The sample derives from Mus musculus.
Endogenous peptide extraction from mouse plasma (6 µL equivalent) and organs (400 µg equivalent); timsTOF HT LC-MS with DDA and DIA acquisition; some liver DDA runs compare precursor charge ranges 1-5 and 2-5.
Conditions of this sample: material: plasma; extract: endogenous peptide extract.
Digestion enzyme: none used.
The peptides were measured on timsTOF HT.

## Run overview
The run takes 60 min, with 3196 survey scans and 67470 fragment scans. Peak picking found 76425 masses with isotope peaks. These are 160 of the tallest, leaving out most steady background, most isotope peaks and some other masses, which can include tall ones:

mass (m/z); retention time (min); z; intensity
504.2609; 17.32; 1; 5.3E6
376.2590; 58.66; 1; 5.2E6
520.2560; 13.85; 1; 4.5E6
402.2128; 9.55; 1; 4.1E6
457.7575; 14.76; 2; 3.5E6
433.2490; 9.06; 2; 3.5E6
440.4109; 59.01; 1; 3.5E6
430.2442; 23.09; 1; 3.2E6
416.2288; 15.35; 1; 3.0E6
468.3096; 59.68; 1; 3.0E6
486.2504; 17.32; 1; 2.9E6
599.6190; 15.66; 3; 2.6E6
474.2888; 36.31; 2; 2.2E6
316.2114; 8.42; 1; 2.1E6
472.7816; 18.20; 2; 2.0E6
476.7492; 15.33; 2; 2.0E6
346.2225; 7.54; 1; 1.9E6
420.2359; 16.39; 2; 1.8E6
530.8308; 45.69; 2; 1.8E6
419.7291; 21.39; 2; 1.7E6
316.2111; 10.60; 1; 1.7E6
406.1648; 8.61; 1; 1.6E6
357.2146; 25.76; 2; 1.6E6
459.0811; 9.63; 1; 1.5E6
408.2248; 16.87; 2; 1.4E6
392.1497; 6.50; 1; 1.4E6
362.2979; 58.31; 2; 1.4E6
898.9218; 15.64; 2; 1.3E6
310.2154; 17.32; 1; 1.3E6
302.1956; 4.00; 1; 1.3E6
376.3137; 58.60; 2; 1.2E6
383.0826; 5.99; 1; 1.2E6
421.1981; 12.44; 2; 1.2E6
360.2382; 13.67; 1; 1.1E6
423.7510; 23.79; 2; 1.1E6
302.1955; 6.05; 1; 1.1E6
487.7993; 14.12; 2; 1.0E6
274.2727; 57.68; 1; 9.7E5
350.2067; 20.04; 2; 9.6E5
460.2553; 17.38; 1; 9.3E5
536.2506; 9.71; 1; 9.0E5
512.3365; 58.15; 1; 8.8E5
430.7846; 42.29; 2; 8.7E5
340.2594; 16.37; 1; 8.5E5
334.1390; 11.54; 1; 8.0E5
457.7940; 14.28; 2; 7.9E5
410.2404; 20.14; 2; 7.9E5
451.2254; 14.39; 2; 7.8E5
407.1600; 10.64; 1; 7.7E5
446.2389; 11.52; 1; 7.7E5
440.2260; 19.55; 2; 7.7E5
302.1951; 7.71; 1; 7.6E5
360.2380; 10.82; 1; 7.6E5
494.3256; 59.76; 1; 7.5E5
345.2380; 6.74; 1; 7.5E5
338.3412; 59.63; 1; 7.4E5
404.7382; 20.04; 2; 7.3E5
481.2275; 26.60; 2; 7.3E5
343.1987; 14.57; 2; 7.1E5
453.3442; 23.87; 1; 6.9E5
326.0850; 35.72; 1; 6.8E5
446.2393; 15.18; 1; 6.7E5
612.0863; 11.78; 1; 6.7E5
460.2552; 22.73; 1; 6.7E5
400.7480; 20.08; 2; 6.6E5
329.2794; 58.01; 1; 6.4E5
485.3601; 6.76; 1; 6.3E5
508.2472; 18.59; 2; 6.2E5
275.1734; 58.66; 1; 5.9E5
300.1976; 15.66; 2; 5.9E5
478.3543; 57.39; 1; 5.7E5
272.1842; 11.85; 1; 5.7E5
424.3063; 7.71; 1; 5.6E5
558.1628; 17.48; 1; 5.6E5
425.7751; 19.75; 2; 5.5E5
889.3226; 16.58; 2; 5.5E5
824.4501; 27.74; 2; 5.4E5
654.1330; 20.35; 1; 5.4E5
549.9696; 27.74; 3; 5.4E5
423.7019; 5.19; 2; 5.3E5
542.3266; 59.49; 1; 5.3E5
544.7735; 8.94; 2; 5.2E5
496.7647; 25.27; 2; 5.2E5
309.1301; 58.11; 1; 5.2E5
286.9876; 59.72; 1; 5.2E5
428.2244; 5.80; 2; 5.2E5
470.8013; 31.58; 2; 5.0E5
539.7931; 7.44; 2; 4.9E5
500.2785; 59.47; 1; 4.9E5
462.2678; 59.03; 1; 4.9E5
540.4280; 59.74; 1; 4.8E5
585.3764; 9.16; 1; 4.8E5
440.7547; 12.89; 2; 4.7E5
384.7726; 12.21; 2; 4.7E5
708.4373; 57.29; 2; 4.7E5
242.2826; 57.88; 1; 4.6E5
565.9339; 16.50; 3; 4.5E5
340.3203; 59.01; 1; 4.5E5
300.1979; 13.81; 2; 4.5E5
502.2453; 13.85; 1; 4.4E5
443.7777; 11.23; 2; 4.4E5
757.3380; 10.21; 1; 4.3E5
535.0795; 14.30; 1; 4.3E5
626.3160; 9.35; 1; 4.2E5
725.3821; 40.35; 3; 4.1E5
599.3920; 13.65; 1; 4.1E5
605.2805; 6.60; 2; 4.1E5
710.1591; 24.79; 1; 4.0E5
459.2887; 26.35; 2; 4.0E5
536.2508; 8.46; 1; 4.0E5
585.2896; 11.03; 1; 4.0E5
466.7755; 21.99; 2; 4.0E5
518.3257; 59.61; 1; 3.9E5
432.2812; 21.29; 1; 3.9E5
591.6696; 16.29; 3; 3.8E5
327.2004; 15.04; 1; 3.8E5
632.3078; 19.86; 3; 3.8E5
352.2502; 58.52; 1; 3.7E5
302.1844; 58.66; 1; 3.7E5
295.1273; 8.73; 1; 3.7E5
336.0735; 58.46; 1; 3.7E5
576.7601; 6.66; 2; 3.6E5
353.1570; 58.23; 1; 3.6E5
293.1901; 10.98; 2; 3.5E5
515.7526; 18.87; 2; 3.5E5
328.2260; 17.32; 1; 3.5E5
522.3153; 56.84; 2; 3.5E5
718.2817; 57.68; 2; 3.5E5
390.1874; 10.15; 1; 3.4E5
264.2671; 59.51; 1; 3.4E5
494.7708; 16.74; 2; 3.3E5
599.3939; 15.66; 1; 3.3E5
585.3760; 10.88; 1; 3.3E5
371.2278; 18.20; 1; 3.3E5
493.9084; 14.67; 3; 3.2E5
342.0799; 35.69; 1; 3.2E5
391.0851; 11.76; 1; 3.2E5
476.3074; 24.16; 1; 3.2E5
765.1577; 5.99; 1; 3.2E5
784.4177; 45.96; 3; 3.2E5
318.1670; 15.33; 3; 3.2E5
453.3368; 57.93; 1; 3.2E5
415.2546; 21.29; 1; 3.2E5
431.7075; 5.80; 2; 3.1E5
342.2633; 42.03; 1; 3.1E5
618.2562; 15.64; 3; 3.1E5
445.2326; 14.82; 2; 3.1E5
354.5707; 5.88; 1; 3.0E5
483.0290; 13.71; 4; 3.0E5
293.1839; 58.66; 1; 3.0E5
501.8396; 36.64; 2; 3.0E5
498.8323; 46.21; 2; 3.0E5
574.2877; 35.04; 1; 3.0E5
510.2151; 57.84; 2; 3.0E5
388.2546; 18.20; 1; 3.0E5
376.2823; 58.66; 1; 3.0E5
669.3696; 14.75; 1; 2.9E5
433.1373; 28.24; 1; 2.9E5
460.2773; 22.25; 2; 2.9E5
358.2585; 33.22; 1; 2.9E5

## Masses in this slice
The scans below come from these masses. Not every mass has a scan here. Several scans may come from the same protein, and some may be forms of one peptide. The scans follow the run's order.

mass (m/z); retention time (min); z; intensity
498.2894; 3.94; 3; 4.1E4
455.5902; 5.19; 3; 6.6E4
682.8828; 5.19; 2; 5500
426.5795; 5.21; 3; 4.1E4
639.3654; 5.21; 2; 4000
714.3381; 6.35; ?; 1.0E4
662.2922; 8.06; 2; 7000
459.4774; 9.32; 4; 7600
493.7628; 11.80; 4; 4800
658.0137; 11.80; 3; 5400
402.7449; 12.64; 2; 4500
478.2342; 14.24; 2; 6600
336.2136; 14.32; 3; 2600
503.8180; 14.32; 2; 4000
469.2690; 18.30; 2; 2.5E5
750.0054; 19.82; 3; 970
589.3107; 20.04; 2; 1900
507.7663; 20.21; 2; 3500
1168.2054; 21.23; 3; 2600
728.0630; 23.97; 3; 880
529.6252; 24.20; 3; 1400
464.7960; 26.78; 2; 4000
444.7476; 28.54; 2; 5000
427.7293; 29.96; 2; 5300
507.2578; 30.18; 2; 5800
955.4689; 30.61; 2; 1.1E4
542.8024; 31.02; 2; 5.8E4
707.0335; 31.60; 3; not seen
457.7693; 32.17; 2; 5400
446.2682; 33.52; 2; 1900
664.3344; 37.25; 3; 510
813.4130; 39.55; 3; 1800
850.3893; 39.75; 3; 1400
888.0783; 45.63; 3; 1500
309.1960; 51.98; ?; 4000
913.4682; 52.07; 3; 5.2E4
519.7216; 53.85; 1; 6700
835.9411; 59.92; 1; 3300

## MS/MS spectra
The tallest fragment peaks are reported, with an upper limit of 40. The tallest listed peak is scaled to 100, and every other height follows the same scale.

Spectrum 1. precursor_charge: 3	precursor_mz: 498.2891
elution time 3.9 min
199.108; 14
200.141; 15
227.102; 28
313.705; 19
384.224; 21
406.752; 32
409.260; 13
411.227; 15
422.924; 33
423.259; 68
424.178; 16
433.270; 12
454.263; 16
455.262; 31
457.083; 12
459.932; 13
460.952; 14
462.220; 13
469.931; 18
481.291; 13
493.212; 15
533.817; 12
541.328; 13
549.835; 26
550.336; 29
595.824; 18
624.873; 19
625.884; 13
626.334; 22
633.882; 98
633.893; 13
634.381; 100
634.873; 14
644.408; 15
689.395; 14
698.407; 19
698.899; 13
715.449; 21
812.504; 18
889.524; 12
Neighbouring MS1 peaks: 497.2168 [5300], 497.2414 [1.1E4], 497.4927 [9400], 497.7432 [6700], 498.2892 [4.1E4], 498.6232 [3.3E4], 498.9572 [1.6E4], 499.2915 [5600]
Assigned peaks:
- y6+, 644.41
- y7+ +A, 715.45
- y8+ +P, 812.50
- y8++, 406.75
- y11++ +KSA, 549.84
- y13++ +PA, 633.88
- y13+++, 422.92
- y14++ +E, 698.41
- b2+ +PE, 227.10
- y6-H2O++, 313.71
- y9-H2O++, 433.27
- y11-NH3++, 541.33
- y13-H2O++, 624.87
- y14-H2O++, 689.40
- a2+, 199.11
- int(PAKS), 384.22
- int(PAKSA), 455.26
- y11++ M+1, 550.34
- y13++ M+1, 634.38
Leading candidate: PEPAKSAPAPKKGSK (90%)
Protein: Histone H2B type 1-C/E/G (H2bc4, Q6ZWY9) (or a close relative)

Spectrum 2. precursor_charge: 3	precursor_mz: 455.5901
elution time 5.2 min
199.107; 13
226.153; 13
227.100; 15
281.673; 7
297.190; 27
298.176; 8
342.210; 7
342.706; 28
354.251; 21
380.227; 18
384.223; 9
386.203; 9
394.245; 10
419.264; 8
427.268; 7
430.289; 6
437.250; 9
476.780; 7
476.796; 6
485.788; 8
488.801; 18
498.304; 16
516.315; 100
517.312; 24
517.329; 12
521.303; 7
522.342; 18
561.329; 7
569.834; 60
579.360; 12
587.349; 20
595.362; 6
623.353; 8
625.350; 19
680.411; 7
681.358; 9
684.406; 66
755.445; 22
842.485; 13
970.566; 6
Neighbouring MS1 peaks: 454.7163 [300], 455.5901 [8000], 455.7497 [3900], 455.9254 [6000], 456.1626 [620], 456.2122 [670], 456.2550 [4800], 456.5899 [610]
Against scan 1, the neutral mass is about 128.10 Da lighter. Recurring here: that scan's b2+. Moved by the same mass, divided by the ion's charge: scan 1's y6+ to 516.32 (y5+ here), y7+ to 587.35 (y6+ here), y8+ to 684.41 (y7+ here), y8++ to 342.71 (y7++ here), y11++ to 485.79 (y10++ here).
Assigned peaks:
- y4+, 419.26
- y5+ +P, 516.32
- y6+ +A, 587.35
- y7+ +P, 684.41
- y7++, 342.71
- y8+ +A, 755.45
- y9+ +S, 842.49
- y10+ +K, 970.57
- y10++, 485.79
- y11++ +A, 521.30
- y12++ +P, 569.83
- y12+++, 380.23
- b2+ +PE, 227.10
- b7+, 681.36
- y5-H2O+, 498.30
- y10-H2O++, 476.78
- y12-NH3++, 561.33
- y13-H2O++, 625.35
- a2+, 199.11
- int(PAK), 297.19
- int(PKK), 354.25
- int(PAKS), 384.22
- int(PAPK), 394.25
- int(PAPKK), 522.34
- int(PAPKKG), 579.36
Leading candidate: PEPAKSAPAPKKGS (99%)
Protein: Histone H2B type 1-C/E/G (H2bc4, Q6ZWY9) (or a close relative)

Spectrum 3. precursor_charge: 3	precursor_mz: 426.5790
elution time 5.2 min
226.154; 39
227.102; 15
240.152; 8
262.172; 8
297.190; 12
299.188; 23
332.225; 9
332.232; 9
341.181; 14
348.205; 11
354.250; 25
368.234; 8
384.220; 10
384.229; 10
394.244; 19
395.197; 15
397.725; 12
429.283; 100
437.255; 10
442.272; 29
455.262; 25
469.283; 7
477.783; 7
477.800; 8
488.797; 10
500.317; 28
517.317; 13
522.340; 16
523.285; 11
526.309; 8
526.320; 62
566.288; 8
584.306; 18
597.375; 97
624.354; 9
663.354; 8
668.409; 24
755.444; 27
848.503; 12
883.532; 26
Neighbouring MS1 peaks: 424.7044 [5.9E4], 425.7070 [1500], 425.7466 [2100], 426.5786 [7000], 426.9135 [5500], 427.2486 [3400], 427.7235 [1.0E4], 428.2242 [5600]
Relative to scan 2, the neutral mass is about 87.03 Da lighter. Shared peaks include that scan's b2+. Shifted by that mass, divided by the ion's charge: scan 2's y4+ to 332.23 (y3+ here), y5+ to 429.28 (y4+ here), y6+ to 500.32 (y5+ here), y7+ to 597.38 (y6+ here), y7++ to 299.19 (y6++ here).
Assigned peaks:
- y3+ +KKG, 332.23
- y4+ +P, 429.28
- y5+ +A, 500.32
- y6+ +P, 597.38
- y6++, 299.19
- y7+ +A, 668.41
- y8+ +S, 755.44
- y9+ +K, 883.53
- y9++, 442.27
- y10++ +A, 477.78
- y11++ +P, 526.32
- b2+ +PE, 227.10
- b4+ +PA, 395.20
- b5+ +K, 523.29
- b7++ +SA, 341.18
- y10-NH3++, 469.28
- y11-H2O++, 517.32
- b7-H2O+, 663.35
- int(PK), 226.15
- int(PAK), 297.19
- int(PKK), 354.25
- int(PAPK), 394.24
- int(PAKSA), 455.26
- int(PAPKK), 522.34
Leading candidate: PEPAKSAPAPKKG (99%)
Protein: Histone H2B type 1-C/E/G (H2bc4, Q6ZWY9) (or a close relative)

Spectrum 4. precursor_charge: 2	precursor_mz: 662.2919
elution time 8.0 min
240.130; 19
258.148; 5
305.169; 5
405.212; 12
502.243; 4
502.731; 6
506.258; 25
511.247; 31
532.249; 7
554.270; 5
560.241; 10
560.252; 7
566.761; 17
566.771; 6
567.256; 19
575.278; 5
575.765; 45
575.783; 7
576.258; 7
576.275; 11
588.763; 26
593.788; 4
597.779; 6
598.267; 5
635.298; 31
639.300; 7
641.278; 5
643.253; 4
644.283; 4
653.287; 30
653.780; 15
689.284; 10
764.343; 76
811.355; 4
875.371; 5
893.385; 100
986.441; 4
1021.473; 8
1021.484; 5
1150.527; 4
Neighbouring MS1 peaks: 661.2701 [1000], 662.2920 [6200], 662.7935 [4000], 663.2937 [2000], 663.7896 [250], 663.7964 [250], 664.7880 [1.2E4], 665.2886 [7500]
Assigned peaks:
- y3+ +TRE, 405.21
- y4+ +T, 506.26
- y5+ +E, 635.30
- y6+ +E, 764.34
- y7+ +E, 893.39
- y8+ +K, 1021.48
- y8++, 511.25
- y9+ +E, 1150.53
- y9++, 575.77
- b4+, 560.24
- b5+ +E, 689.28
- b9++, 588.76
- y7-H2O+, 875.37
- y8-H2O++, 502.24
- y8-NH3++, 502.73
- y9-H2O++, 566.76
- y9-NH3++, 567.26
- a4+, 532.25
- parent-H2O++, 653.29
- parent-NH3++, 653.78
- int(EK), 258.15
Leading candidate: (+42.01)-MEKEEETTRE (99%)
Protein: AHNAK nucleoprotein (Ahnak, E9Q616)

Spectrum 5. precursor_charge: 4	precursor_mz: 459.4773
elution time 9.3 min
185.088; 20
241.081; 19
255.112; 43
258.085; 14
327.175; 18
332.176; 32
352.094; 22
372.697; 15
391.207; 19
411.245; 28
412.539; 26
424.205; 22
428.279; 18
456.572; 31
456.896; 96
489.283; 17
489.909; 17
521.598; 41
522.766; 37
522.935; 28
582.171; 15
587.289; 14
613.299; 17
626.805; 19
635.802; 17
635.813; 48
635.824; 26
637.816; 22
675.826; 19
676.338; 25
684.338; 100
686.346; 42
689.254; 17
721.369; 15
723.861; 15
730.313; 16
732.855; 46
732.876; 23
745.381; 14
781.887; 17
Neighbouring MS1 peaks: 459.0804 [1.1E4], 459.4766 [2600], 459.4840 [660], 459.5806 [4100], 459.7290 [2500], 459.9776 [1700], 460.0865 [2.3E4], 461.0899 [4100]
Assigned peaks:
- y3+ +RPR, 428.28
- y6++ +NSD, 372.70
- y9++ +GKD, 522.77
- y10++ +E, 587.29
- y11++ +P, 635.81
- y11+++, 424.21
- y12++ +P, 684.34
- y12+++, 456.57
- y13++ +P, 732.86
- y3-NH3+, 411.25
- y5-NH3+, 613.30
- y11-H2O++, 626.81
- y12-NH3++, 675.83
- y13-H2O++, 723.86
Leading candidate: LGCPPPPEGKDNSDRPR (90%)
Protein: Histidine-rich glycoprotein (Hrg, Q9ESB3)

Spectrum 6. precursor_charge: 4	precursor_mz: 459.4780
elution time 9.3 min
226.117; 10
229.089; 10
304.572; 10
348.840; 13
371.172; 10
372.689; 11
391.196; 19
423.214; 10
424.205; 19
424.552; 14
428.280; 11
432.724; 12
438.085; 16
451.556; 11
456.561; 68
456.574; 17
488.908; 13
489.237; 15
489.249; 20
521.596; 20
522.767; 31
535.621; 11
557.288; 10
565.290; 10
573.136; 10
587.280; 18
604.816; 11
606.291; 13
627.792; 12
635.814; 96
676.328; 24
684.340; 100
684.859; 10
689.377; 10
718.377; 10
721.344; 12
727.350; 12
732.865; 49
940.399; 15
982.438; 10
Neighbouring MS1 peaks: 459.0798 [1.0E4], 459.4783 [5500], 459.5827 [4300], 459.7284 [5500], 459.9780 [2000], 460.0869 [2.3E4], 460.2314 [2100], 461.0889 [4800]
The same precursor as scan 5 and at about the same time. Recurring here: scan 5's y6++, y9++, y10++, y11++, y11+++, y12++, y12+++ and y13++.
Assigned peaks:
- y3+ +RPR, 428.28
- y6++ +NSD, 372.69
- y9++ +GKD, 522.77
- y9+++, 348.84
- y10++ +E, 587.28
- y11++ +P, 635.81
- y11+++, 424.21
- y12++ +P, 684.34
- y12+++, 456.56
- y13++ +P, 732.87
- y13+++, 488.91
- b4+, 371.17
- b6+ +PP, 565.29
- y6-NH3+, 727.35
Leading candidate: LGCPPPPEGKDNSDRPR (90%)
Protein: Histidine-rich glycoprotein (Hrg, Q9ESB3)

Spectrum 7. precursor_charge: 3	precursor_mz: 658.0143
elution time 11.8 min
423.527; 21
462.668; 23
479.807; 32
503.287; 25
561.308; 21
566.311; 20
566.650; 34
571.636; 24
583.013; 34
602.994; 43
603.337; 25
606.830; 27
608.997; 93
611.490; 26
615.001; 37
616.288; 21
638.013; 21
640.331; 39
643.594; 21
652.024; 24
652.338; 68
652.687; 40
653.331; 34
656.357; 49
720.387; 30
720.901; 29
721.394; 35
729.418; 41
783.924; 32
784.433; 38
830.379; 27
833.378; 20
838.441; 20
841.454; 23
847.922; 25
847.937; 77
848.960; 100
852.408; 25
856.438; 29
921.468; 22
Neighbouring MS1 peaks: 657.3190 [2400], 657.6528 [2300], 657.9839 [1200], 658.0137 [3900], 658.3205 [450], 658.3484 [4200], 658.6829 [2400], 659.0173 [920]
Assigned peaks:
- y15++, 856.44
- b11++, 606.83
- b12++ +V, 656.36
- b13++ +Q, 720.39
- b14++ +K, 784.43
- b15++ +E, 848.96
- y7-H2O+, 841.45
- y15-NH3++, 847.92
- y16-NH3++, 921.47
- parent-NH3+++, 652.34
Leading candidate: IFGGARPREEVVQKEQE (90%)
Protein: Eukaryotic translation initiation factor 4H (Eif4h, Q9WUK2)

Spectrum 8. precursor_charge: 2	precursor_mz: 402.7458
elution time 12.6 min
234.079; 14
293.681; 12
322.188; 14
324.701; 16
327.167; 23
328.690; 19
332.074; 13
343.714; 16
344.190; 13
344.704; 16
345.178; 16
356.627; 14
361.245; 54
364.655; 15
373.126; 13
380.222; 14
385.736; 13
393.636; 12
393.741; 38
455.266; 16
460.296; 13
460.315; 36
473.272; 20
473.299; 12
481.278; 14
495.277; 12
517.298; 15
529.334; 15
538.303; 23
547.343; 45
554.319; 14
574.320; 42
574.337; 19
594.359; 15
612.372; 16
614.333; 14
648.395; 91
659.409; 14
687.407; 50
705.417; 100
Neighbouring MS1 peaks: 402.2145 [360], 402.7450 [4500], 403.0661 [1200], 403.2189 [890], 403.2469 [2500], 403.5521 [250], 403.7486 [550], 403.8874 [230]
Assigned peaks:
- y3+ +KTL, 361.25
- y4+ +V, 460.32
- y5+ +S, 547.34
- y6+ +T, 648.40
- y6++, 324.70
- y7+ +G, 705.42
- b4+, 345.18
- y5-H2O+, 529.33
- y7-H2O+, 687.41
- b4-H2O+, 327.17
- parent-H2O++, 393.74
Leading candidate: VGTSVKTL (99%)
Protein: F-box/LRR-repeat protein 5 (Fbxl5, Q8C2S5)

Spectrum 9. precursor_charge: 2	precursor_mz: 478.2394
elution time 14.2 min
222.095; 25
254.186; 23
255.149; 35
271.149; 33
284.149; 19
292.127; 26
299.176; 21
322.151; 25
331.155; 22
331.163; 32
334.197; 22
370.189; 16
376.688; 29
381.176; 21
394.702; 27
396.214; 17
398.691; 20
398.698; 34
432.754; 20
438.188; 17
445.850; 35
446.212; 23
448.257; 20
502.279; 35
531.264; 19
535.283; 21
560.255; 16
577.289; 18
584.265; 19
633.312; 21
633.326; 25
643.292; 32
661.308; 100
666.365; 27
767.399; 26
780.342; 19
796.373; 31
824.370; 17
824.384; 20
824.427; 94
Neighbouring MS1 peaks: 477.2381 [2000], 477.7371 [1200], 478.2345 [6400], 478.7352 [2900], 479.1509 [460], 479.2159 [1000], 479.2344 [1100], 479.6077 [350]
Assigned peaks:
- y3+ +TYL, 396.21
- y5+ +RN, 666.37
- y6+ +T, 767.40
- y7+ +G, 824.43
- b4+, 446.21
- b5+ +N, 560.26
- b6+ +T, 661.31
- b6++, 331.16
- b7+ +Y, 824.37
- b6-H2O+, 643.29
- b6-H2O++, 322.15
- a6+, 633.31
- a7+, 796.37
Leading candidate: MGTRNTYL (99%)
Protein: Interferon regulatory factor 2 (Irf2, P23906)

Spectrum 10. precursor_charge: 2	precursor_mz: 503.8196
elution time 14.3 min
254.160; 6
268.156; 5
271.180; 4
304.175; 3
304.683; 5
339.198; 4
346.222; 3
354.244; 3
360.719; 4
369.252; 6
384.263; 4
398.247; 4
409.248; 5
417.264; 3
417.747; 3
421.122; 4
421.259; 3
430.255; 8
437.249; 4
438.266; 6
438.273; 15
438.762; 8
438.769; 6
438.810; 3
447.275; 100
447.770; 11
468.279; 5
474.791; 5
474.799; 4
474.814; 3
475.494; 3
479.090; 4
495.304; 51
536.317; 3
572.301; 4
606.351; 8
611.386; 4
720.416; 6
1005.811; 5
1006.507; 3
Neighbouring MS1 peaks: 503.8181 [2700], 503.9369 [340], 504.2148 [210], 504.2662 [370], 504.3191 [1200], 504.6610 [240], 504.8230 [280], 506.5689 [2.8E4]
Assigned peaks:
- b4+, 398.25
- b5++ +H, 268.16
- b6+ +A, 606.35
- b8++ +IR, 438.27
- y2-NH3+, 271.18
- y3-NH3+, 384.26
- parent-NH3++, 495.30
Leading candidate: RGLAHAIRL (90%)
Protein: Glutathione S-transferase Mu 4 (Gstm4, Q8R5I6) (or a close relative)

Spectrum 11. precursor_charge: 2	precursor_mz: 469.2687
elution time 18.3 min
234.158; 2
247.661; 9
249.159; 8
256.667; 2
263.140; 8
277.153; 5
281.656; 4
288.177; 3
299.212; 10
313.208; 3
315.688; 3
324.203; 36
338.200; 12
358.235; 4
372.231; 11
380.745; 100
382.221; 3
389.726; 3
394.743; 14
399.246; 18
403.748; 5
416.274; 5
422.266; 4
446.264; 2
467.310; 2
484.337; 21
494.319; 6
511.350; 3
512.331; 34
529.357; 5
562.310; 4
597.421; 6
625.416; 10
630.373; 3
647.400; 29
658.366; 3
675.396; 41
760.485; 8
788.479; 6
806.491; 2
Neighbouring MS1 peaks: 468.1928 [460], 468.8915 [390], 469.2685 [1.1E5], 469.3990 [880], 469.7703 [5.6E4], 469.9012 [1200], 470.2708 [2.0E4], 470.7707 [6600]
Assigned peaks:
- y2+ +LM, 263.14
- b4+, 399.25
- b5+ +L, 512.33
- b5++, 256.67
- b6+ +Y, 675.40
- b6++, 338.20
- b7+ +L, 788.48
- b7++, 394.74
- b4-NH3+, 382.22
- b5-H2O+, 494.32
- b5-H2O++, 247.66
- b6-NH3+, 658.37
- a5+, 484.34
- a6+, 647.40
- a7+, 760.49
Leading candidate: RGGKLYLM (95%)
Protein: Peroxisomal coenzyme A diphosphatase NUDT7 (Nudt7, Q99P30)

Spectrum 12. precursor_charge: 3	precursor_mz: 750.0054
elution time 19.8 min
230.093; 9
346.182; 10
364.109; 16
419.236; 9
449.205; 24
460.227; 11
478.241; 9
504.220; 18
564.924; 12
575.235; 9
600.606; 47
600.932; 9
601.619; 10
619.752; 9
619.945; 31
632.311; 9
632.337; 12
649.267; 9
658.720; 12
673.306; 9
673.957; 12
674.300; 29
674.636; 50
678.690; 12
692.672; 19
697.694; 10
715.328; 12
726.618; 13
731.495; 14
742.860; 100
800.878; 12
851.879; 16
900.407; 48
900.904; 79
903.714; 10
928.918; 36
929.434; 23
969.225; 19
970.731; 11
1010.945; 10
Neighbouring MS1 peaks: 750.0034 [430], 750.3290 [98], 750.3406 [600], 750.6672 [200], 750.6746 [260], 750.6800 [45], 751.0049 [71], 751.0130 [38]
Assigned peaks:
- y4+, 504.22
- y5+ +K, 632.31
- y13++, 742.86
- y15++ +CD, 851.88
- y16++ +P, 900.41
- y17++ +G, 928.92
- b4+, 449.21
- b6+ +PC, 649.27
- y16++ M+1, 900.90
Leading candidate: LDYGPCDPPSNSQELKGQYH (90%)
Protein: Histidine-rich glycoprotein (Hrg, Q9ESB3)

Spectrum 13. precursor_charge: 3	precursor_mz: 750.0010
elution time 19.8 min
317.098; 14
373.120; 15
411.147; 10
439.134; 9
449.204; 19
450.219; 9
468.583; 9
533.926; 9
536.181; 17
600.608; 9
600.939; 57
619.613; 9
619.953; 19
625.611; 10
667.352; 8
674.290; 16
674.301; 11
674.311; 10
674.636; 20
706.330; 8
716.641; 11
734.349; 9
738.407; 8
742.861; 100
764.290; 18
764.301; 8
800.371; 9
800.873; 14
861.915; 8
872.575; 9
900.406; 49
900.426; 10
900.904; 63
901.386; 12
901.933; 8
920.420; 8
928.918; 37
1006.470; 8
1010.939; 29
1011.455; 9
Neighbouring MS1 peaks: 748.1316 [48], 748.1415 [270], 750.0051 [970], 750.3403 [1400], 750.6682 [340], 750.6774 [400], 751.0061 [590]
Same precursor as scan 12 and at about the same time. The peaks in common include that scan's b4+, y13++, y16++ and y17++.
Assigned peaks:
- y13++, 742.86
- y14++ +D, 800.37
- y16++ +PC, 900.41
- y17++ +G, 928.92
- y17+++, 619.61
- b4+, 449.20
- b7+ +PCD, 764.29
- y13-NH3++, 734.35
- int(GPCD), 373.12
- y17+++ M+1, 619.95
- y14++ M+1, 800.87
- y16++ M+1, 900.90
Leading candidate: LDYGPCDPPSNSQELKGQYH (60%); else another sequence or form (40%)
Protein: Histidine-rich glycoprotein (Hrg, Q9ESB3), if the peptide is right

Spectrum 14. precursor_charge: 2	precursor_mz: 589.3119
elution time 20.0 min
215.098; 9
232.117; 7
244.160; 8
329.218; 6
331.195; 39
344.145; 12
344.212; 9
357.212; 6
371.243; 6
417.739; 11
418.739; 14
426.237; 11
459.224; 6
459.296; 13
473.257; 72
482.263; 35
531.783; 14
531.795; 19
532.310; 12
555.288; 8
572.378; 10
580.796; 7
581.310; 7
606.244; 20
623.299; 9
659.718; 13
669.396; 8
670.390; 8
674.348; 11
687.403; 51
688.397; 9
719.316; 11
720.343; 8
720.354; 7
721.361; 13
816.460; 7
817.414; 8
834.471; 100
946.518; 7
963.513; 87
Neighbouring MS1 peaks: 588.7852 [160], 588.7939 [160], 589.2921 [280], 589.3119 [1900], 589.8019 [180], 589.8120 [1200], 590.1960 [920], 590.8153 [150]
Assigned peaks:
- y3+ +SPK, 331.20
- y4+ +K, 459.30
- y5+ +I, 572.38
- y6+ +D, 687.40
- y6++, 344.21
- y7+ +F, 834.47
- y7++, 417.74
- y8+ +E, 963.51
- y8++, 482.26
- y9++ +V, 531.80
- b3+ +DVE, 344.15
- b5+ +FD, 606.24
- b6+ +I, 719.32
- y6-H2O+, 669.40
- y7-H2O+, 816.46
- y8-H2O++, 473.26
- b8-NH3++, 459.22
- parent-NH3++, 580.80
- int(IKS), 329.22
- int(DIK), 357.21
Leading candidate: DVEFDIKSPK (99%)
Protein: AHNAK nucleoprotein (Ahnak, E9Q616)

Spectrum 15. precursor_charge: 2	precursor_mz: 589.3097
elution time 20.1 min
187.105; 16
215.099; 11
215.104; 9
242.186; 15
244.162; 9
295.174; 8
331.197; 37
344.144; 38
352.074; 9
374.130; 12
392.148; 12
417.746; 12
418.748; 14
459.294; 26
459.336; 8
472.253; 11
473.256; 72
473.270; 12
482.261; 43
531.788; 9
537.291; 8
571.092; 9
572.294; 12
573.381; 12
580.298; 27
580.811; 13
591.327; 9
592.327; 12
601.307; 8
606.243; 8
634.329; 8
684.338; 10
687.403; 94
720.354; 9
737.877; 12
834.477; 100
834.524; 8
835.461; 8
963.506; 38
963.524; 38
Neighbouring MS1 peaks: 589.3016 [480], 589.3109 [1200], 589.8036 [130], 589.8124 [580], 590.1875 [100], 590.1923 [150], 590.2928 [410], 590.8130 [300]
Same precursor as scan 14 and at about the same time. Shared peaks include scan 14's y3+, y4+, y6+, y7+, y7++, y8+, y8++ and y9++.
Assigned peaks:
- y2+ +PK, 244.16
- y3+ +S, 331.20
- y4+ +K, 459.29
- y6+ +DI, 687.40
- y7+ +F, 834.48
- y7++, 417.75
- y8+ +E, 963.51
- y8++, 482.26
- y9++ +V, 531.79
- b2+ +DV, 215.10
- b3+ +E, 344.14
- b5+ +FD, 606.24
- y8-H2O++, 473.26
- a2+, 187.11
- parent-H2O++, 580.30
- int(IK), 242.19
- int(EFD), 392.15
Leading candidate: DVEFDIKSPK (99%)
Protein: AHNAK nucleoprotein (Ahnak, E9Q616)

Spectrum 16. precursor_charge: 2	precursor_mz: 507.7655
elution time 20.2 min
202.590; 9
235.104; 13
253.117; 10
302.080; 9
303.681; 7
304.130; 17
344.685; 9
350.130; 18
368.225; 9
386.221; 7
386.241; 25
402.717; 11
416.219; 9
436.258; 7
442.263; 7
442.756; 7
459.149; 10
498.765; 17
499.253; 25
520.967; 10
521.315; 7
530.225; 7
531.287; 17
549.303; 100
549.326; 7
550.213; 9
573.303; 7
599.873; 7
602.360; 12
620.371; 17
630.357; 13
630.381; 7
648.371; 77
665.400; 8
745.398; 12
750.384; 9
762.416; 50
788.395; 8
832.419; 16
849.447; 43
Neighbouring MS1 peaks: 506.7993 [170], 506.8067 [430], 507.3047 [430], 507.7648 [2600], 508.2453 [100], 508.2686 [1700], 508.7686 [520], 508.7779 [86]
Assigned peaks:
- y2+ +SF, 253.12
- b4+, 386.24
- b5+ +Y, 549.30
- b6+ +V, 648.37
- b7+ +N, 762.42
- b8+ +S, 849.45
- y2-H2O+, 235.10
- y3-NH3+, 350.13
- b4-H2O+, 368.23
- b5-H2O+, 531.29
- b6-H2O+, 630.36
- b8-NH3+, 832.42
- b8-H2O++, 416.22
- parent-H2O++, 498.77
- parent-NH3++, 499.25
Leading candidate: KGVTYVNSF (99%)
Protein: Thioredoxin reductase 3 (Txnrd3, Q99MD6)

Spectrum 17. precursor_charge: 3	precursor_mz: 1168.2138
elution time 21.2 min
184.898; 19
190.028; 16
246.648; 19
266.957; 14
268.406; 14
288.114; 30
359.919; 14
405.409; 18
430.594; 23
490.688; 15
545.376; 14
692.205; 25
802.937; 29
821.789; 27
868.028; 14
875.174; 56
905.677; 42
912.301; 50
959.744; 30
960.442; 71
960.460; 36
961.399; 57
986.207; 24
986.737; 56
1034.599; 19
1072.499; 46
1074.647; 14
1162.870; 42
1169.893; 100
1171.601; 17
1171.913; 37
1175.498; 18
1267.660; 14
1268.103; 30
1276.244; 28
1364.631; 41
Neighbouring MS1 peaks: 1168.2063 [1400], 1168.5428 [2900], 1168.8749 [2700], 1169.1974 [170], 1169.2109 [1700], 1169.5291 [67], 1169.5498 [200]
Assigned peaks: none made
Leading candidate: no reliable match

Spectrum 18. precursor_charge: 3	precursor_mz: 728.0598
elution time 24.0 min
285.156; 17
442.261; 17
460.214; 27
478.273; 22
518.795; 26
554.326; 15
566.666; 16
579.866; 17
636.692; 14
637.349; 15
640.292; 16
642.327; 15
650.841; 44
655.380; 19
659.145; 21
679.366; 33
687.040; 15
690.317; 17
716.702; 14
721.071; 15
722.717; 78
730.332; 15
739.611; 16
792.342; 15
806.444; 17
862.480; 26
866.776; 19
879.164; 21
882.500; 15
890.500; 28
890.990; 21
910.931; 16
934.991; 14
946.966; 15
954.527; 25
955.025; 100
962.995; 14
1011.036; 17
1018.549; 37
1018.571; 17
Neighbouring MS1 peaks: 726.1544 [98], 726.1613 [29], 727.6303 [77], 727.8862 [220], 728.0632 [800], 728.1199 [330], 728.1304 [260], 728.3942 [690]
Assigned peaks:
- y4+, 460.21
- y12++, 650.84
- b6+, 655.38
- b8+ +LN, 882.50
- b10++ +PG, 518.80
- b17++, 890.50
- b18++ +Q, 954.53
- b19++ +Q, 1018.55
- y6-H2O+, 642.33
- b10-H2O+, 1018.57
- int(GVQ), 285.16
Leading candidate: (+42.01)-AKVAKDLNPGVQKMSLGQQQ (90%)
Protein: LIM and cysteine-rich domains protein 1 (Lmcd1, Q8VEE1)

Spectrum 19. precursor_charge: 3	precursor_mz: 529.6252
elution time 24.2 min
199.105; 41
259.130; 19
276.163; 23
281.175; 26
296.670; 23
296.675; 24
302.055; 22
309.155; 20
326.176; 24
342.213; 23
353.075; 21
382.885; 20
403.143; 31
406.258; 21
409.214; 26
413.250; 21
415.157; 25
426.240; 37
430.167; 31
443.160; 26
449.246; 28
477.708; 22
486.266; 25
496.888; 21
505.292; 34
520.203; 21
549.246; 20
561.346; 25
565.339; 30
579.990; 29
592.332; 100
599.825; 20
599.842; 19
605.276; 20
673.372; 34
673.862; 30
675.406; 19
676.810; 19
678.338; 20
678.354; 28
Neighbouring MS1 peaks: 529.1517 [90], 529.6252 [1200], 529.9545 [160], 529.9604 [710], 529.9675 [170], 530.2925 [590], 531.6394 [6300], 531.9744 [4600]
Assigned peaks:
- y4+, 505.29
- y5+ +S, 592.33
- y5++, 296.67
- y12++, 673.37
- y12+++, 449.25
- y2-NH3+, 259.13
- b6-H2O+, 678.34
Leading candidate: QLPEVELSVSTKKE (60%); else another sequence or form (40%)
Protein: AHNAK nucleoprotein (Ahnak, E9Q616), if the peptide is right

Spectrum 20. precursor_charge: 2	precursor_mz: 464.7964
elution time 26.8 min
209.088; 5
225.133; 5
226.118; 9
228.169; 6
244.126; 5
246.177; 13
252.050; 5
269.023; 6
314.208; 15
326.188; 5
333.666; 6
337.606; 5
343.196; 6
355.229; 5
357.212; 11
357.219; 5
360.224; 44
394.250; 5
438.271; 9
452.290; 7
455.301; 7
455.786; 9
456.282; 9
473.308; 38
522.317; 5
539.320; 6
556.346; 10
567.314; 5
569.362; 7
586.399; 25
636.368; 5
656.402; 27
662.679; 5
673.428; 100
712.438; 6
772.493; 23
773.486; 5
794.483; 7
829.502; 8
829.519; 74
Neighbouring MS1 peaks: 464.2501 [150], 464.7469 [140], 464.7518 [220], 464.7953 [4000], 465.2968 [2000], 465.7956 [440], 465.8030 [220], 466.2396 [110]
Assigned peaks:
- y2+ +KV, 246.18
- y3+ +N, 360.22
- y4+ +I, 473.31
- y5+ +L, 586.40
- y6+ +S, 673.43
- y7+ +V, 772.49
- y8+ +G, 829.52
- b4+, 343.20
- b5+ +L, 456.28
- b6+ +I, 569.36
- y4-H2O+, 455.30
- y6-NH3+, 656.40
- b5-H2O+, 438.27
- b8-NH3+, 794.48
- a3+, 228.17
- parent-H2O++, 455.79
- int(SLI), 314.21
- int(GVSL), 357.21
Leading candidate: VGVSLINKV (99%)
Protein: Vacuolar protein sorting 13D (Vps13d, B1ART2)

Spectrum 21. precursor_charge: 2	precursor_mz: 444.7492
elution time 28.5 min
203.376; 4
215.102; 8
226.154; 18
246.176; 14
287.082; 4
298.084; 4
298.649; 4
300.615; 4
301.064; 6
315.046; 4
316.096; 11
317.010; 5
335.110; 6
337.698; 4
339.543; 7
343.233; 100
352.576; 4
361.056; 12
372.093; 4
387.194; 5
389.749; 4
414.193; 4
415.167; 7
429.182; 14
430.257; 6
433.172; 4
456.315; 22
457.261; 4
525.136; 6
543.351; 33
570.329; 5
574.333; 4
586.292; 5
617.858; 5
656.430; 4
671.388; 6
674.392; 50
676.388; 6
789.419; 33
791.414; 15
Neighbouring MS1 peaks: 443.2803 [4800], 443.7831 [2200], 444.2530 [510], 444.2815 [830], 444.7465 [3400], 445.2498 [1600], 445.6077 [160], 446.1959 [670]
Assigned peaks:
- y3+ +PKV, 343.23
- y4+ +L, 456.32
- y5+ +S, 543.35
- y6+ +M, 674.39
- y6++, 337.70
- y7+ +D, 789.42
- b2+ +VD, 215.10
- b4+ +MS, 433.17
- b4-H2O+, 415.17
- int(PK), 226.15
Leading candidate: VDMSLPKV (99%)
Protein: AHNAK nucleoprotein (Ahnak, E9Q616)

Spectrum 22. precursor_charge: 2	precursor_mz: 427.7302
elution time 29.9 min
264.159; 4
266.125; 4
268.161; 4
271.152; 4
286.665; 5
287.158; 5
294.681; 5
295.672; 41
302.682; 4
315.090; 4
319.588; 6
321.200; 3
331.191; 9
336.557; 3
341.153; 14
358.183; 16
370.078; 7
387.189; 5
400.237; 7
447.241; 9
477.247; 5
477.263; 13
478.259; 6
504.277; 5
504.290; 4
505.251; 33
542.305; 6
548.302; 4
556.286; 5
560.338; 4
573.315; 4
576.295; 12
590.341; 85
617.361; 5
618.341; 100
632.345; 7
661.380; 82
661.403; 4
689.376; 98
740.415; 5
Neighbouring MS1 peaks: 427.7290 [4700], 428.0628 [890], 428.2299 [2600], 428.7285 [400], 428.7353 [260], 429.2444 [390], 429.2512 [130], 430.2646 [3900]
Assigned peaks:
- y6+, 740.42
- b4+, 358.18
- b5+ +F, 505.25
- b6+ +L, 618.34
- b7+ +A, 689.38
- b4-NH3+, 341.15
- a5+, 477.26
- a6+, 590.34
- a7+, 661.38
Leading candidate: GGSRFLAF (95%)
Protein: tRNA (guanine-N(7)-)-methyltransferase non-catalytic subunit WDR4 (Wdr4, Q9EP82)

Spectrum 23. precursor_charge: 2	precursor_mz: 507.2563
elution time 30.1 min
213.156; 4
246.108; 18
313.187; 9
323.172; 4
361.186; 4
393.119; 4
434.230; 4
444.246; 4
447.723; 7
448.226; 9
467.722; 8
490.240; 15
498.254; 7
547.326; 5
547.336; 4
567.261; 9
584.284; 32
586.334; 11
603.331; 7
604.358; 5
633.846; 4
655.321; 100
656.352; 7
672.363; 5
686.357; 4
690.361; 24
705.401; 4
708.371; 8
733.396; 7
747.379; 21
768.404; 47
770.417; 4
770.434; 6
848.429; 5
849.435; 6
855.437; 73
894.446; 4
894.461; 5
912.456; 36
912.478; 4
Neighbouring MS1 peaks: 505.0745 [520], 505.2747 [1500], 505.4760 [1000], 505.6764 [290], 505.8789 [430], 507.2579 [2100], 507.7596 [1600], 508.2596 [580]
Assigned peaks:
- y4+, 584.28
- y5+ +A, 655.32
- y6+ +L, 768.40
- y7+ +S, 855.44
- y8+ +G, 912.46
- b3+ +TGS, 246.11
- b6+ +LAR, 586.33
- b7+ +F, 733.40
- b8+ +D, 848.43
- y4-NH3+, 567.26
- y8-H2O+, 894.45
- y8-H2O++, 447.72
- y8-NH3++, 448.23
- a7+, 705.40
- parent-H2O++, 498.25
- int(ARFD), 490.24
Leading candidate: TGSLARFDF (99%)
Protein: Vacuolar protein sorting 13D (Vps13d, B1ART2)

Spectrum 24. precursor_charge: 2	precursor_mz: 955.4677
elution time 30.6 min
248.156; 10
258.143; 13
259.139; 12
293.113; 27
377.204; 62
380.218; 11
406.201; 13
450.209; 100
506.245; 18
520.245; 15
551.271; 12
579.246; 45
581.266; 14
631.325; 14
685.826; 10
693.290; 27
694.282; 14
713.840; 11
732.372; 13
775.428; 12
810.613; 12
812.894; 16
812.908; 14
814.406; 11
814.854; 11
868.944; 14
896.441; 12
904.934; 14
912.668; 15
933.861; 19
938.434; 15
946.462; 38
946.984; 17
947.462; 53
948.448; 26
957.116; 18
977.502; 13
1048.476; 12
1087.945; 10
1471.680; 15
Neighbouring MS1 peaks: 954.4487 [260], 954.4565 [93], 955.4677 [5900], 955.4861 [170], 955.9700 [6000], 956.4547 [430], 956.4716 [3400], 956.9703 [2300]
Assigned peaks:
- y3+ +EKT, 377.20
- y4+ +E, 506.25
- y6+ +RI, 775.43
- y14++, 868.94
- b3+ +(+42.01)-MIY, 450.21
- b4+ +E, 579.25
- b5+ +N, 693.29
- b8+ +LQN, 1048.48
- parent-H2O++, 946.46
- int(EK), 258.14
- int(YE), 293.11
Leading candidate: (+42.01)-MIYENLQNSRIEEKT (99%)
Protein: C-type lectin domain family 10 member A (Clec10a, P49300)

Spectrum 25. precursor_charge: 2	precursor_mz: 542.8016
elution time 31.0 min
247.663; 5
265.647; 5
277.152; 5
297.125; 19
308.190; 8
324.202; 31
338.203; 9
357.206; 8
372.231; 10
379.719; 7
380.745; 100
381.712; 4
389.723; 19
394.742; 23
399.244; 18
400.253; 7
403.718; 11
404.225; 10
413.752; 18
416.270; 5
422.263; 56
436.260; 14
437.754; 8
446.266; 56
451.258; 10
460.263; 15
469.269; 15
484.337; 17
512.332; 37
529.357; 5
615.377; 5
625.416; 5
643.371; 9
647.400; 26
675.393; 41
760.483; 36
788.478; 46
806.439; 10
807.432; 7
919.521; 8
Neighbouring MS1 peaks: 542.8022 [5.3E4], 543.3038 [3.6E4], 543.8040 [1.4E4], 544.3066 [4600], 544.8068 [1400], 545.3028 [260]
Against scan 11, this peptide measures about 147.07 Da heavier. Recurring here: scan 11's b4+, b5+, b6+, b6++, b7+ and b7++.
Assigned peaks:
- y2+ +MF, 297.13
- b4+, 399.24
- b5+ +L, 512.33
- b6+ +Y, 675.39
- b6++, 338.20
- b7+ +L, 788.48
- b7++, 394.74
- b8+ +M, 919.52
- b8++, 460.26
- b5-H2O++, 247.66
- b8-H2O++, 451.26
- a5+, 484.34
- a6+, 647.40
- a7+, 760.48
Leading candidate: RGGKLYLMF (99%)
Protein: Peroxisomal coenzyme A diphosphatase NUDT7 (Nudt7, Q99P30)

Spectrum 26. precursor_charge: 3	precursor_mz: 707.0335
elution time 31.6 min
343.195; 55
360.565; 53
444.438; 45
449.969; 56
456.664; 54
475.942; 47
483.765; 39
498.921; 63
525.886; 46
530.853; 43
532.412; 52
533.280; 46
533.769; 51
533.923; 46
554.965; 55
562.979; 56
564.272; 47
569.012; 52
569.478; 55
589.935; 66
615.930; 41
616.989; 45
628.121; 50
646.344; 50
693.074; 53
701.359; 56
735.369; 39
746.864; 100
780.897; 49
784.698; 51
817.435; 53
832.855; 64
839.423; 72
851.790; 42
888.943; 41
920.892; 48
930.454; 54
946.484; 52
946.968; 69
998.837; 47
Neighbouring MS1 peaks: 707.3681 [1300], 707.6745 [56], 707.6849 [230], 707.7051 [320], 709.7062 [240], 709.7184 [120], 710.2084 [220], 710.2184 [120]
Assigned peaks:
- y9++, 533.28
- y15++, 839.42
- y16++ +V, 888.94
- b3+ +KVD, 343.20
- b17++, 930.45
- parent-NH3+++, 701.36
Leading candidate: KVDVSVPDVDVHGPDWNLK (45%); else another sequence or form (55%)
Protein: AHNAK nucleoprotein (Ahnak, E9Q616), if the peptide is right

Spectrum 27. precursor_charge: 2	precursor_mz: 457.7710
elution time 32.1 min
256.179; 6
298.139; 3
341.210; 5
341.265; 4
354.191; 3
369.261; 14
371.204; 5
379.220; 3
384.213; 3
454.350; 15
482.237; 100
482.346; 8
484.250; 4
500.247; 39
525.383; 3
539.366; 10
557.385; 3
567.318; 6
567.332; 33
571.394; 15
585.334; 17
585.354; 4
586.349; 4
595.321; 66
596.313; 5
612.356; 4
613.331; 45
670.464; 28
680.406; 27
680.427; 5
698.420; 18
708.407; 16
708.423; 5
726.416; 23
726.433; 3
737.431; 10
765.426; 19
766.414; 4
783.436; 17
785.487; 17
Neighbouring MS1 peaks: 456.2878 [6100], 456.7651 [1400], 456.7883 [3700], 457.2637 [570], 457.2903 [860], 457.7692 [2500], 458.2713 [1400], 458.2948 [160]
Assigned peaks:
- y5+, 571.39
- y6+ +V, 670.46
- y7+ +D, 785.49
- b4+, 500.25
- b5+ +L, 613.33
- b6+ +I, 726.42
- b7+ +G, 783.44
- b4-H2O+, 482.24
- b5-H2O+, 595.32
- b6-H2O+, 708.41
- b7-H2O+, 765.43
- b7-NH3+, 766.41
- a5+, 585.33
- a6+, 698.42
- int(VR), 256.18
- int(VRL), 369.26
- int(DVR), 371.20
- int(VRLI), 482.35
Leading candidate: EDVRLIGL (99%)
Protein: U5 small nuclear ribonucleoprotein 200 kDa helicase (Snrnp200, Q6P4T2)

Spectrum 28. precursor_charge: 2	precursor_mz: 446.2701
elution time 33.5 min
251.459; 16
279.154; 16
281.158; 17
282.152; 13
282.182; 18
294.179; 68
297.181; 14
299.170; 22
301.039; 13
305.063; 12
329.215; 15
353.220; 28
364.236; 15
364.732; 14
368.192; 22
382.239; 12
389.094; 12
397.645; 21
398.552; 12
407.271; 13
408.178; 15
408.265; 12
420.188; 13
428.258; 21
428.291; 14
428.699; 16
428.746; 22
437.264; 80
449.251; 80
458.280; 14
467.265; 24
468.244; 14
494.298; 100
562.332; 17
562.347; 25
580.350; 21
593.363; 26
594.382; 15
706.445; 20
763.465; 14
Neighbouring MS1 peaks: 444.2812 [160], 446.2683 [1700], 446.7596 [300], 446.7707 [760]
Assigned peaks:
- y2+ +KF, 294.18
- y3+ +L, 407.27
- y4+ +S, 494.30
- y5+ +V, 593.36
- y5++, 297.18
- y6+ +L, 706.45
- y7+ +G, 763.47
- y7++, 382.24
- b3+ +QGL, 299.17
- b3-H2O+, 281.16
- b5-H2O+, 467.27
- b5-NH3+, 468.24
- b6-H2O+, 580.35
- parent-H2O++, 437.26
- int(SLK), 329.22
Leading candidate: QGLVSLKF (99%)
Protein: Vacuolar protein sorting 13D (Vps13d, B1ART2)

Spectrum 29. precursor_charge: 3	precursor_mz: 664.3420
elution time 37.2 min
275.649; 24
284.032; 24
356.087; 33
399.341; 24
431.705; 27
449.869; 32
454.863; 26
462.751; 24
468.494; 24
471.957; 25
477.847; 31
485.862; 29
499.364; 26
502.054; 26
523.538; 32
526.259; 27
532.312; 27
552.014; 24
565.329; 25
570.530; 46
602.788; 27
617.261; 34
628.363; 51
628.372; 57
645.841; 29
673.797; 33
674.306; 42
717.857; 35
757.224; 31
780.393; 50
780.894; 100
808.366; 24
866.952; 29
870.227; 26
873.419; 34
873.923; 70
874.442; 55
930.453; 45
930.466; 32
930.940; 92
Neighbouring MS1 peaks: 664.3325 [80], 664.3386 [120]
Assigned peaks:
- b6+, 628.36
- b12++, 645.84
- b15++ +GPD, 780.39
- b16++ +W, 873.42
- b17++ +N, 930.45
- y12-NH3++, 673.80
- b16++ M+1, 873.92
Leading candidate: KVDVSVPDVDVHGPDWNL (90%)
Protein: AHNAK nucleoprotein (Ahnak, E9Q616)

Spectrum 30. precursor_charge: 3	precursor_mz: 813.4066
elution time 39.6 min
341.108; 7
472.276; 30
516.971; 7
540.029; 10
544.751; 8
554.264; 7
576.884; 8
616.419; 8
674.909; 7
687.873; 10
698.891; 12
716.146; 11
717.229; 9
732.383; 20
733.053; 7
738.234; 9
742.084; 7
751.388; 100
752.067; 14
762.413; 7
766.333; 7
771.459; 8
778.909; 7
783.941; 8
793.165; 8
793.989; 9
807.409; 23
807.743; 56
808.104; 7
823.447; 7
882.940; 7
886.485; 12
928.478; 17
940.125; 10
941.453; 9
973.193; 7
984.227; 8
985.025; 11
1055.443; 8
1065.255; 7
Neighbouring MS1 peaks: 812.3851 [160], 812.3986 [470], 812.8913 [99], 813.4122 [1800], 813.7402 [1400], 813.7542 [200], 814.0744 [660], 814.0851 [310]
Assigned peaks:
- y4+, 472.28
- y7+ +ISV, 771.46
- y8+ +D, 886.49
- y13++, 698.89
- y17++, 928.48
- y18++ +L, 985.03
- y20+++ +PE, 732.38
- y21+++ +G, 751.39
- parent-H2O+++, 807.41
- parent-NH3+++, 807.74
Leading candidate: GEGPELDVNMPKADVDISVPKLD (90%)
Protein: AHNAK nucleoprotein (Ahnak, E9Q616)

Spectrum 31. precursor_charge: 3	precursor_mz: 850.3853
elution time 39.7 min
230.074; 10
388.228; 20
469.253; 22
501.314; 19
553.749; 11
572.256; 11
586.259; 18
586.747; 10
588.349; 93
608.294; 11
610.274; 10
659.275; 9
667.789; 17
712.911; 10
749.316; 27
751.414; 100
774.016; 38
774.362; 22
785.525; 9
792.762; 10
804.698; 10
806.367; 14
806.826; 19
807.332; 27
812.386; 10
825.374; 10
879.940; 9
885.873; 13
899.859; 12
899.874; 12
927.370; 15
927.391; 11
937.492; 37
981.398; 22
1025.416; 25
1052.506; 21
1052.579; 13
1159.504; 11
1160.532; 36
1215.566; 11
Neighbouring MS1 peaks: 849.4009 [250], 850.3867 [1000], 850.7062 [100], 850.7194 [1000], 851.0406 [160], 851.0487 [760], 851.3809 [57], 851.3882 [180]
Assigned peaks:
- y4+, 388.23
- y5+ +L, 501.31
- y6+ +S, 588.35
- y7+ +Y, 751.41
- y8+ +W, 937.49
- y8++, 469.25
- y9+ +D, 1052.51
- y10+ +Y, 1215.57
- y10++, 608.29
- y19++, 1160.53
- b2+ +ND, 230.07
- b8+, 927.37
- b10++ +PF, 586.26
- b11++ +Y, 667.79
- b12++ +Y, 749.32
- b13++ +D, 806.83
- b14++ +W, 899.87
- b15++ +Y, 981.40
- b18++ +SLR, 1159.50
- b11-NH3++, 659.28
- b13++ M+1, 807.33
Leading candidate: NDPENKNDPFYYDWYSLRVGG (99%)
Protein: FXYD domain-containing ion transport regulator 3 (Fxyd3, Q61835)

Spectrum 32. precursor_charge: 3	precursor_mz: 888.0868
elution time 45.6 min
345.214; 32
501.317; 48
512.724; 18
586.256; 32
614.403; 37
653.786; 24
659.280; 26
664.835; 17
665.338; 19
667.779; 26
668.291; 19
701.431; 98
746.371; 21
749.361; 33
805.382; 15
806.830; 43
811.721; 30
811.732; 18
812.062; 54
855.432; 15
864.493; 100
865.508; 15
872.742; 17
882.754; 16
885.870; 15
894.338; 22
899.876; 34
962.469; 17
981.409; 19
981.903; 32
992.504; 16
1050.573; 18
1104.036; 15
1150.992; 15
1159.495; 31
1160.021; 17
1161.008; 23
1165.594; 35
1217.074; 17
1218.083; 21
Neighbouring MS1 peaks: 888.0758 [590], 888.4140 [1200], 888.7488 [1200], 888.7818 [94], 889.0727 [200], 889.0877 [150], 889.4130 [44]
Against scan 31, the neutral mass is about 113.10 Da heavier. Recurring here: scan 31's b10++, b11++, b13++, b14++, b15++ and b18++. Moved by the same mass, divided by the ion's charge: that scan's y8+ to 1050.57 (y9+ here), y9+ to 1165.59 (y10+ here), y10++ to 664.84 (y11++ here), y19++ to 1217.07 (y20++ here).
Assigned peaks:
- y4+, 345.21
- y5+ +R, 501.32
- y6+ +L, 614.40
- y7+ +S, 701.43
- y8+ +Y, 864.49
- y9+ +W, 1050.57
- y10+ +D, 1165.59
- y11++ +Y, 664.84
- y12++ +Y, 746.37
- y18++, 1104.04
- y20++ +PE, 1217.07
- y20+++, 811.72
- b9++, 512.72
- b10++ +F, 586.26
- b11++ +Y, 667.78
- b13++ +YD, 806.83
- b14++ +W, 899.88
- b15++ +Y, 981.41
- b18++ +SLR, 1159.50
- y19-NH3++, 1160.02
- b11-NH3++, 659.28
- b18-NH3++, 1150.99
- y11++ M+1, 665.34
- y20+++ M+1, 812.06
- b15++ M+1, 981.90
Leading candidate: NDPENKNDPFYYDWYSLRVGGL (90%)
Protein: FXYD domain-containing ion transport regulator 3 (Fxyd3, Q61835)

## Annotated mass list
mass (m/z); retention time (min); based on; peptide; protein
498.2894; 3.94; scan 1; PEPAKSAPAPKKGSK; H2bc4 (or a close relative)
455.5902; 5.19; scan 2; PEPAKSAPAPKKGS; H2bc4 (or a close relative)
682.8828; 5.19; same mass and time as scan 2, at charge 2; PEPAKSAPAPKKGS; H2bc4 (or a close relative)
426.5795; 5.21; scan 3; PEPAKSAPAPKKG; H2bc4 (or a close relative)
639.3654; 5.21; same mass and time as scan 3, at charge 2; PEPAKSAPAPKKG; H2bc4 (or a close relative)
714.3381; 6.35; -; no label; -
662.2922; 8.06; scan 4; (+42.01)-MEKEEETTRE; Ahnak
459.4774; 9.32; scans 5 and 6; LGCPPPPEGKDNSDRPR; Hrg
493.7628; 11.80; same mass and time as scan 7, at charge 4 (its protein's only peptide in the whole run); IFGGARPREEVVQKEQE; Eif4h (rests on one peptide)
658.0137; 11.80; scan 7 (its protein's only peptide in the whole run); IFGGARPREEVVQKEQE; Eif4h (rests on one peptide)
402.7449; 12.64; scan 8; VGTSVKTL; Fbxl5
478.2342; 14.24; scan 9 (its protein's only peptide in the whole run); MGTRNTYL; Irf2 (rests on one peptide)
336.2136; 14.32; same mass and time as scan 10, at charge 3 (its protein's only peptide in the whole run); RGLAHAIRL; Gstm4 (or a close relative) (rests on one peptide)
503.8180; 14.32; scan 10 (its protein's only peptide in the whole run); RGLAHAIRL; Gstm4 (or a close relative) (rests on one peptide)
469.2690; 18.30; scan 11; RGGKLYLM; Nudt7
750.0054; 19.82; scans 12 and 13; LDYGPCDPPSNSQELKGQYH; Hrg
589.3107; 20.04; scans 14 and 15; DVEFDIKSPK; Ahnak
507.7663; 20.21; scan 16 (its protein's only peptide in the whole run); KGVTYVNSF; Txnrd3 (rests on one peptide)
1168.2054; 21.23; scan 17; no label; -
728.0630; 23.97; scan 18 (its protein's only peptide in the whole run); (+42.01)-AKVAKDLNPGVQKMSLGQQQ; Lmcd1 (rests on one peptide)
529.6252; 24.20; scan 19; QLPEVELSVSTKKE (uncertain); Ahnak, if the peptide is right
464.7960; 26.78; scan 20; VGVSLINKV; Vps13d
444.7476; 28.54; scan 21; VDMSLPKV; Ahnak
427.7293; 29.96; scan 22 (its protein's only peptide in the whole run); GGSRFLAF; Wdr4 (rests on one peptide)
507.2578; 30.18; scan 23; TGSLARFDF; Vps13d
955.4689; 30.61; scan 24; (+42.01)-MIYENLQNSRIEEKT; Clec10a
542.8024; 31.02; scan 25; RGGKLYLMF; Nudt7
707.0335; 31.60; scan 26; KVDVSVPDVDVHGPDWNLK (only a guess); Ahnak, if the peptide is right
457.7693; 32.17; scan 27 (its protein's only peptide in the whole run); EDVRLIGL; Snrnp200 (rests on one peptide)
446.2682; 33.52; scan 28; QGLVSLKF; Vps13d
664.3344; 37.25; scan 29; KVDVSVPDVDVHGPDWNL; Ahnak
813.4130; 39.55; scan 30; GEGPELDVNMPKADVDISVPKLD; Ahnak
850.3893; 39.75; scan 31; NDPENKNDPFYYDWYSLRVGG; Fxyd3
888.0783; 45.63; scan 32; NDPENKNDPFYYDWYSLRVGGL; Fxyd3
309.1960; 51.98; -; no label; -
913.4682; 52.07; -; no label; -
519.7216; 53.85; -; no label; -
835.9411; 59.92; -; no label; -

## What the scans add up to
- Scans 1, 2 and 3: 3 peptides of Histone H2B type 1-C/E/G (H2bc4, Q6ZWY9). These scans cover residues 2-16 of its 126 residues. Each could also come from a close relative.
- Scans 4, 14, 15, 21, 29 and 30: 5 peptides of AHNAK nucleoprotein (Ahnak, E9Q616). These scans cover residues 1-10, 978-995, 1012-1034, 2837-2844 and 4872-4881 of its 5656 residues. Scans 19 and 26 may belong here too.
- Scans 5, 6 and 12: 2 peptides of Histidine-rich glycoprotein (Hrg, Q9ESB3). These scans cover residues 286-302 and 409-428 of its 525 residues. Scan 13 may belong here too.
- Scans 11 and 25: 2 peptides of Peroxisomal coenzyme A diphosphatase NUDT7 (Nudt7, Q99P30). These scans cover residues 49-57 of its 236 residues.
- Scans 20, 23 and 28: 3 peptides of Vacuolar protein sorting 13D (Vps13d, B1ART2). These scans cover residues 1641-1648, 2308-2316 and 3839-3847 of its 4390 residues.
- Scans 31 and 32: 2 peptides of FXYD domain-containing ion transport regulator 3 (Fxyd3, Q61835). These scans cover residues 21-42 of its 88 residues.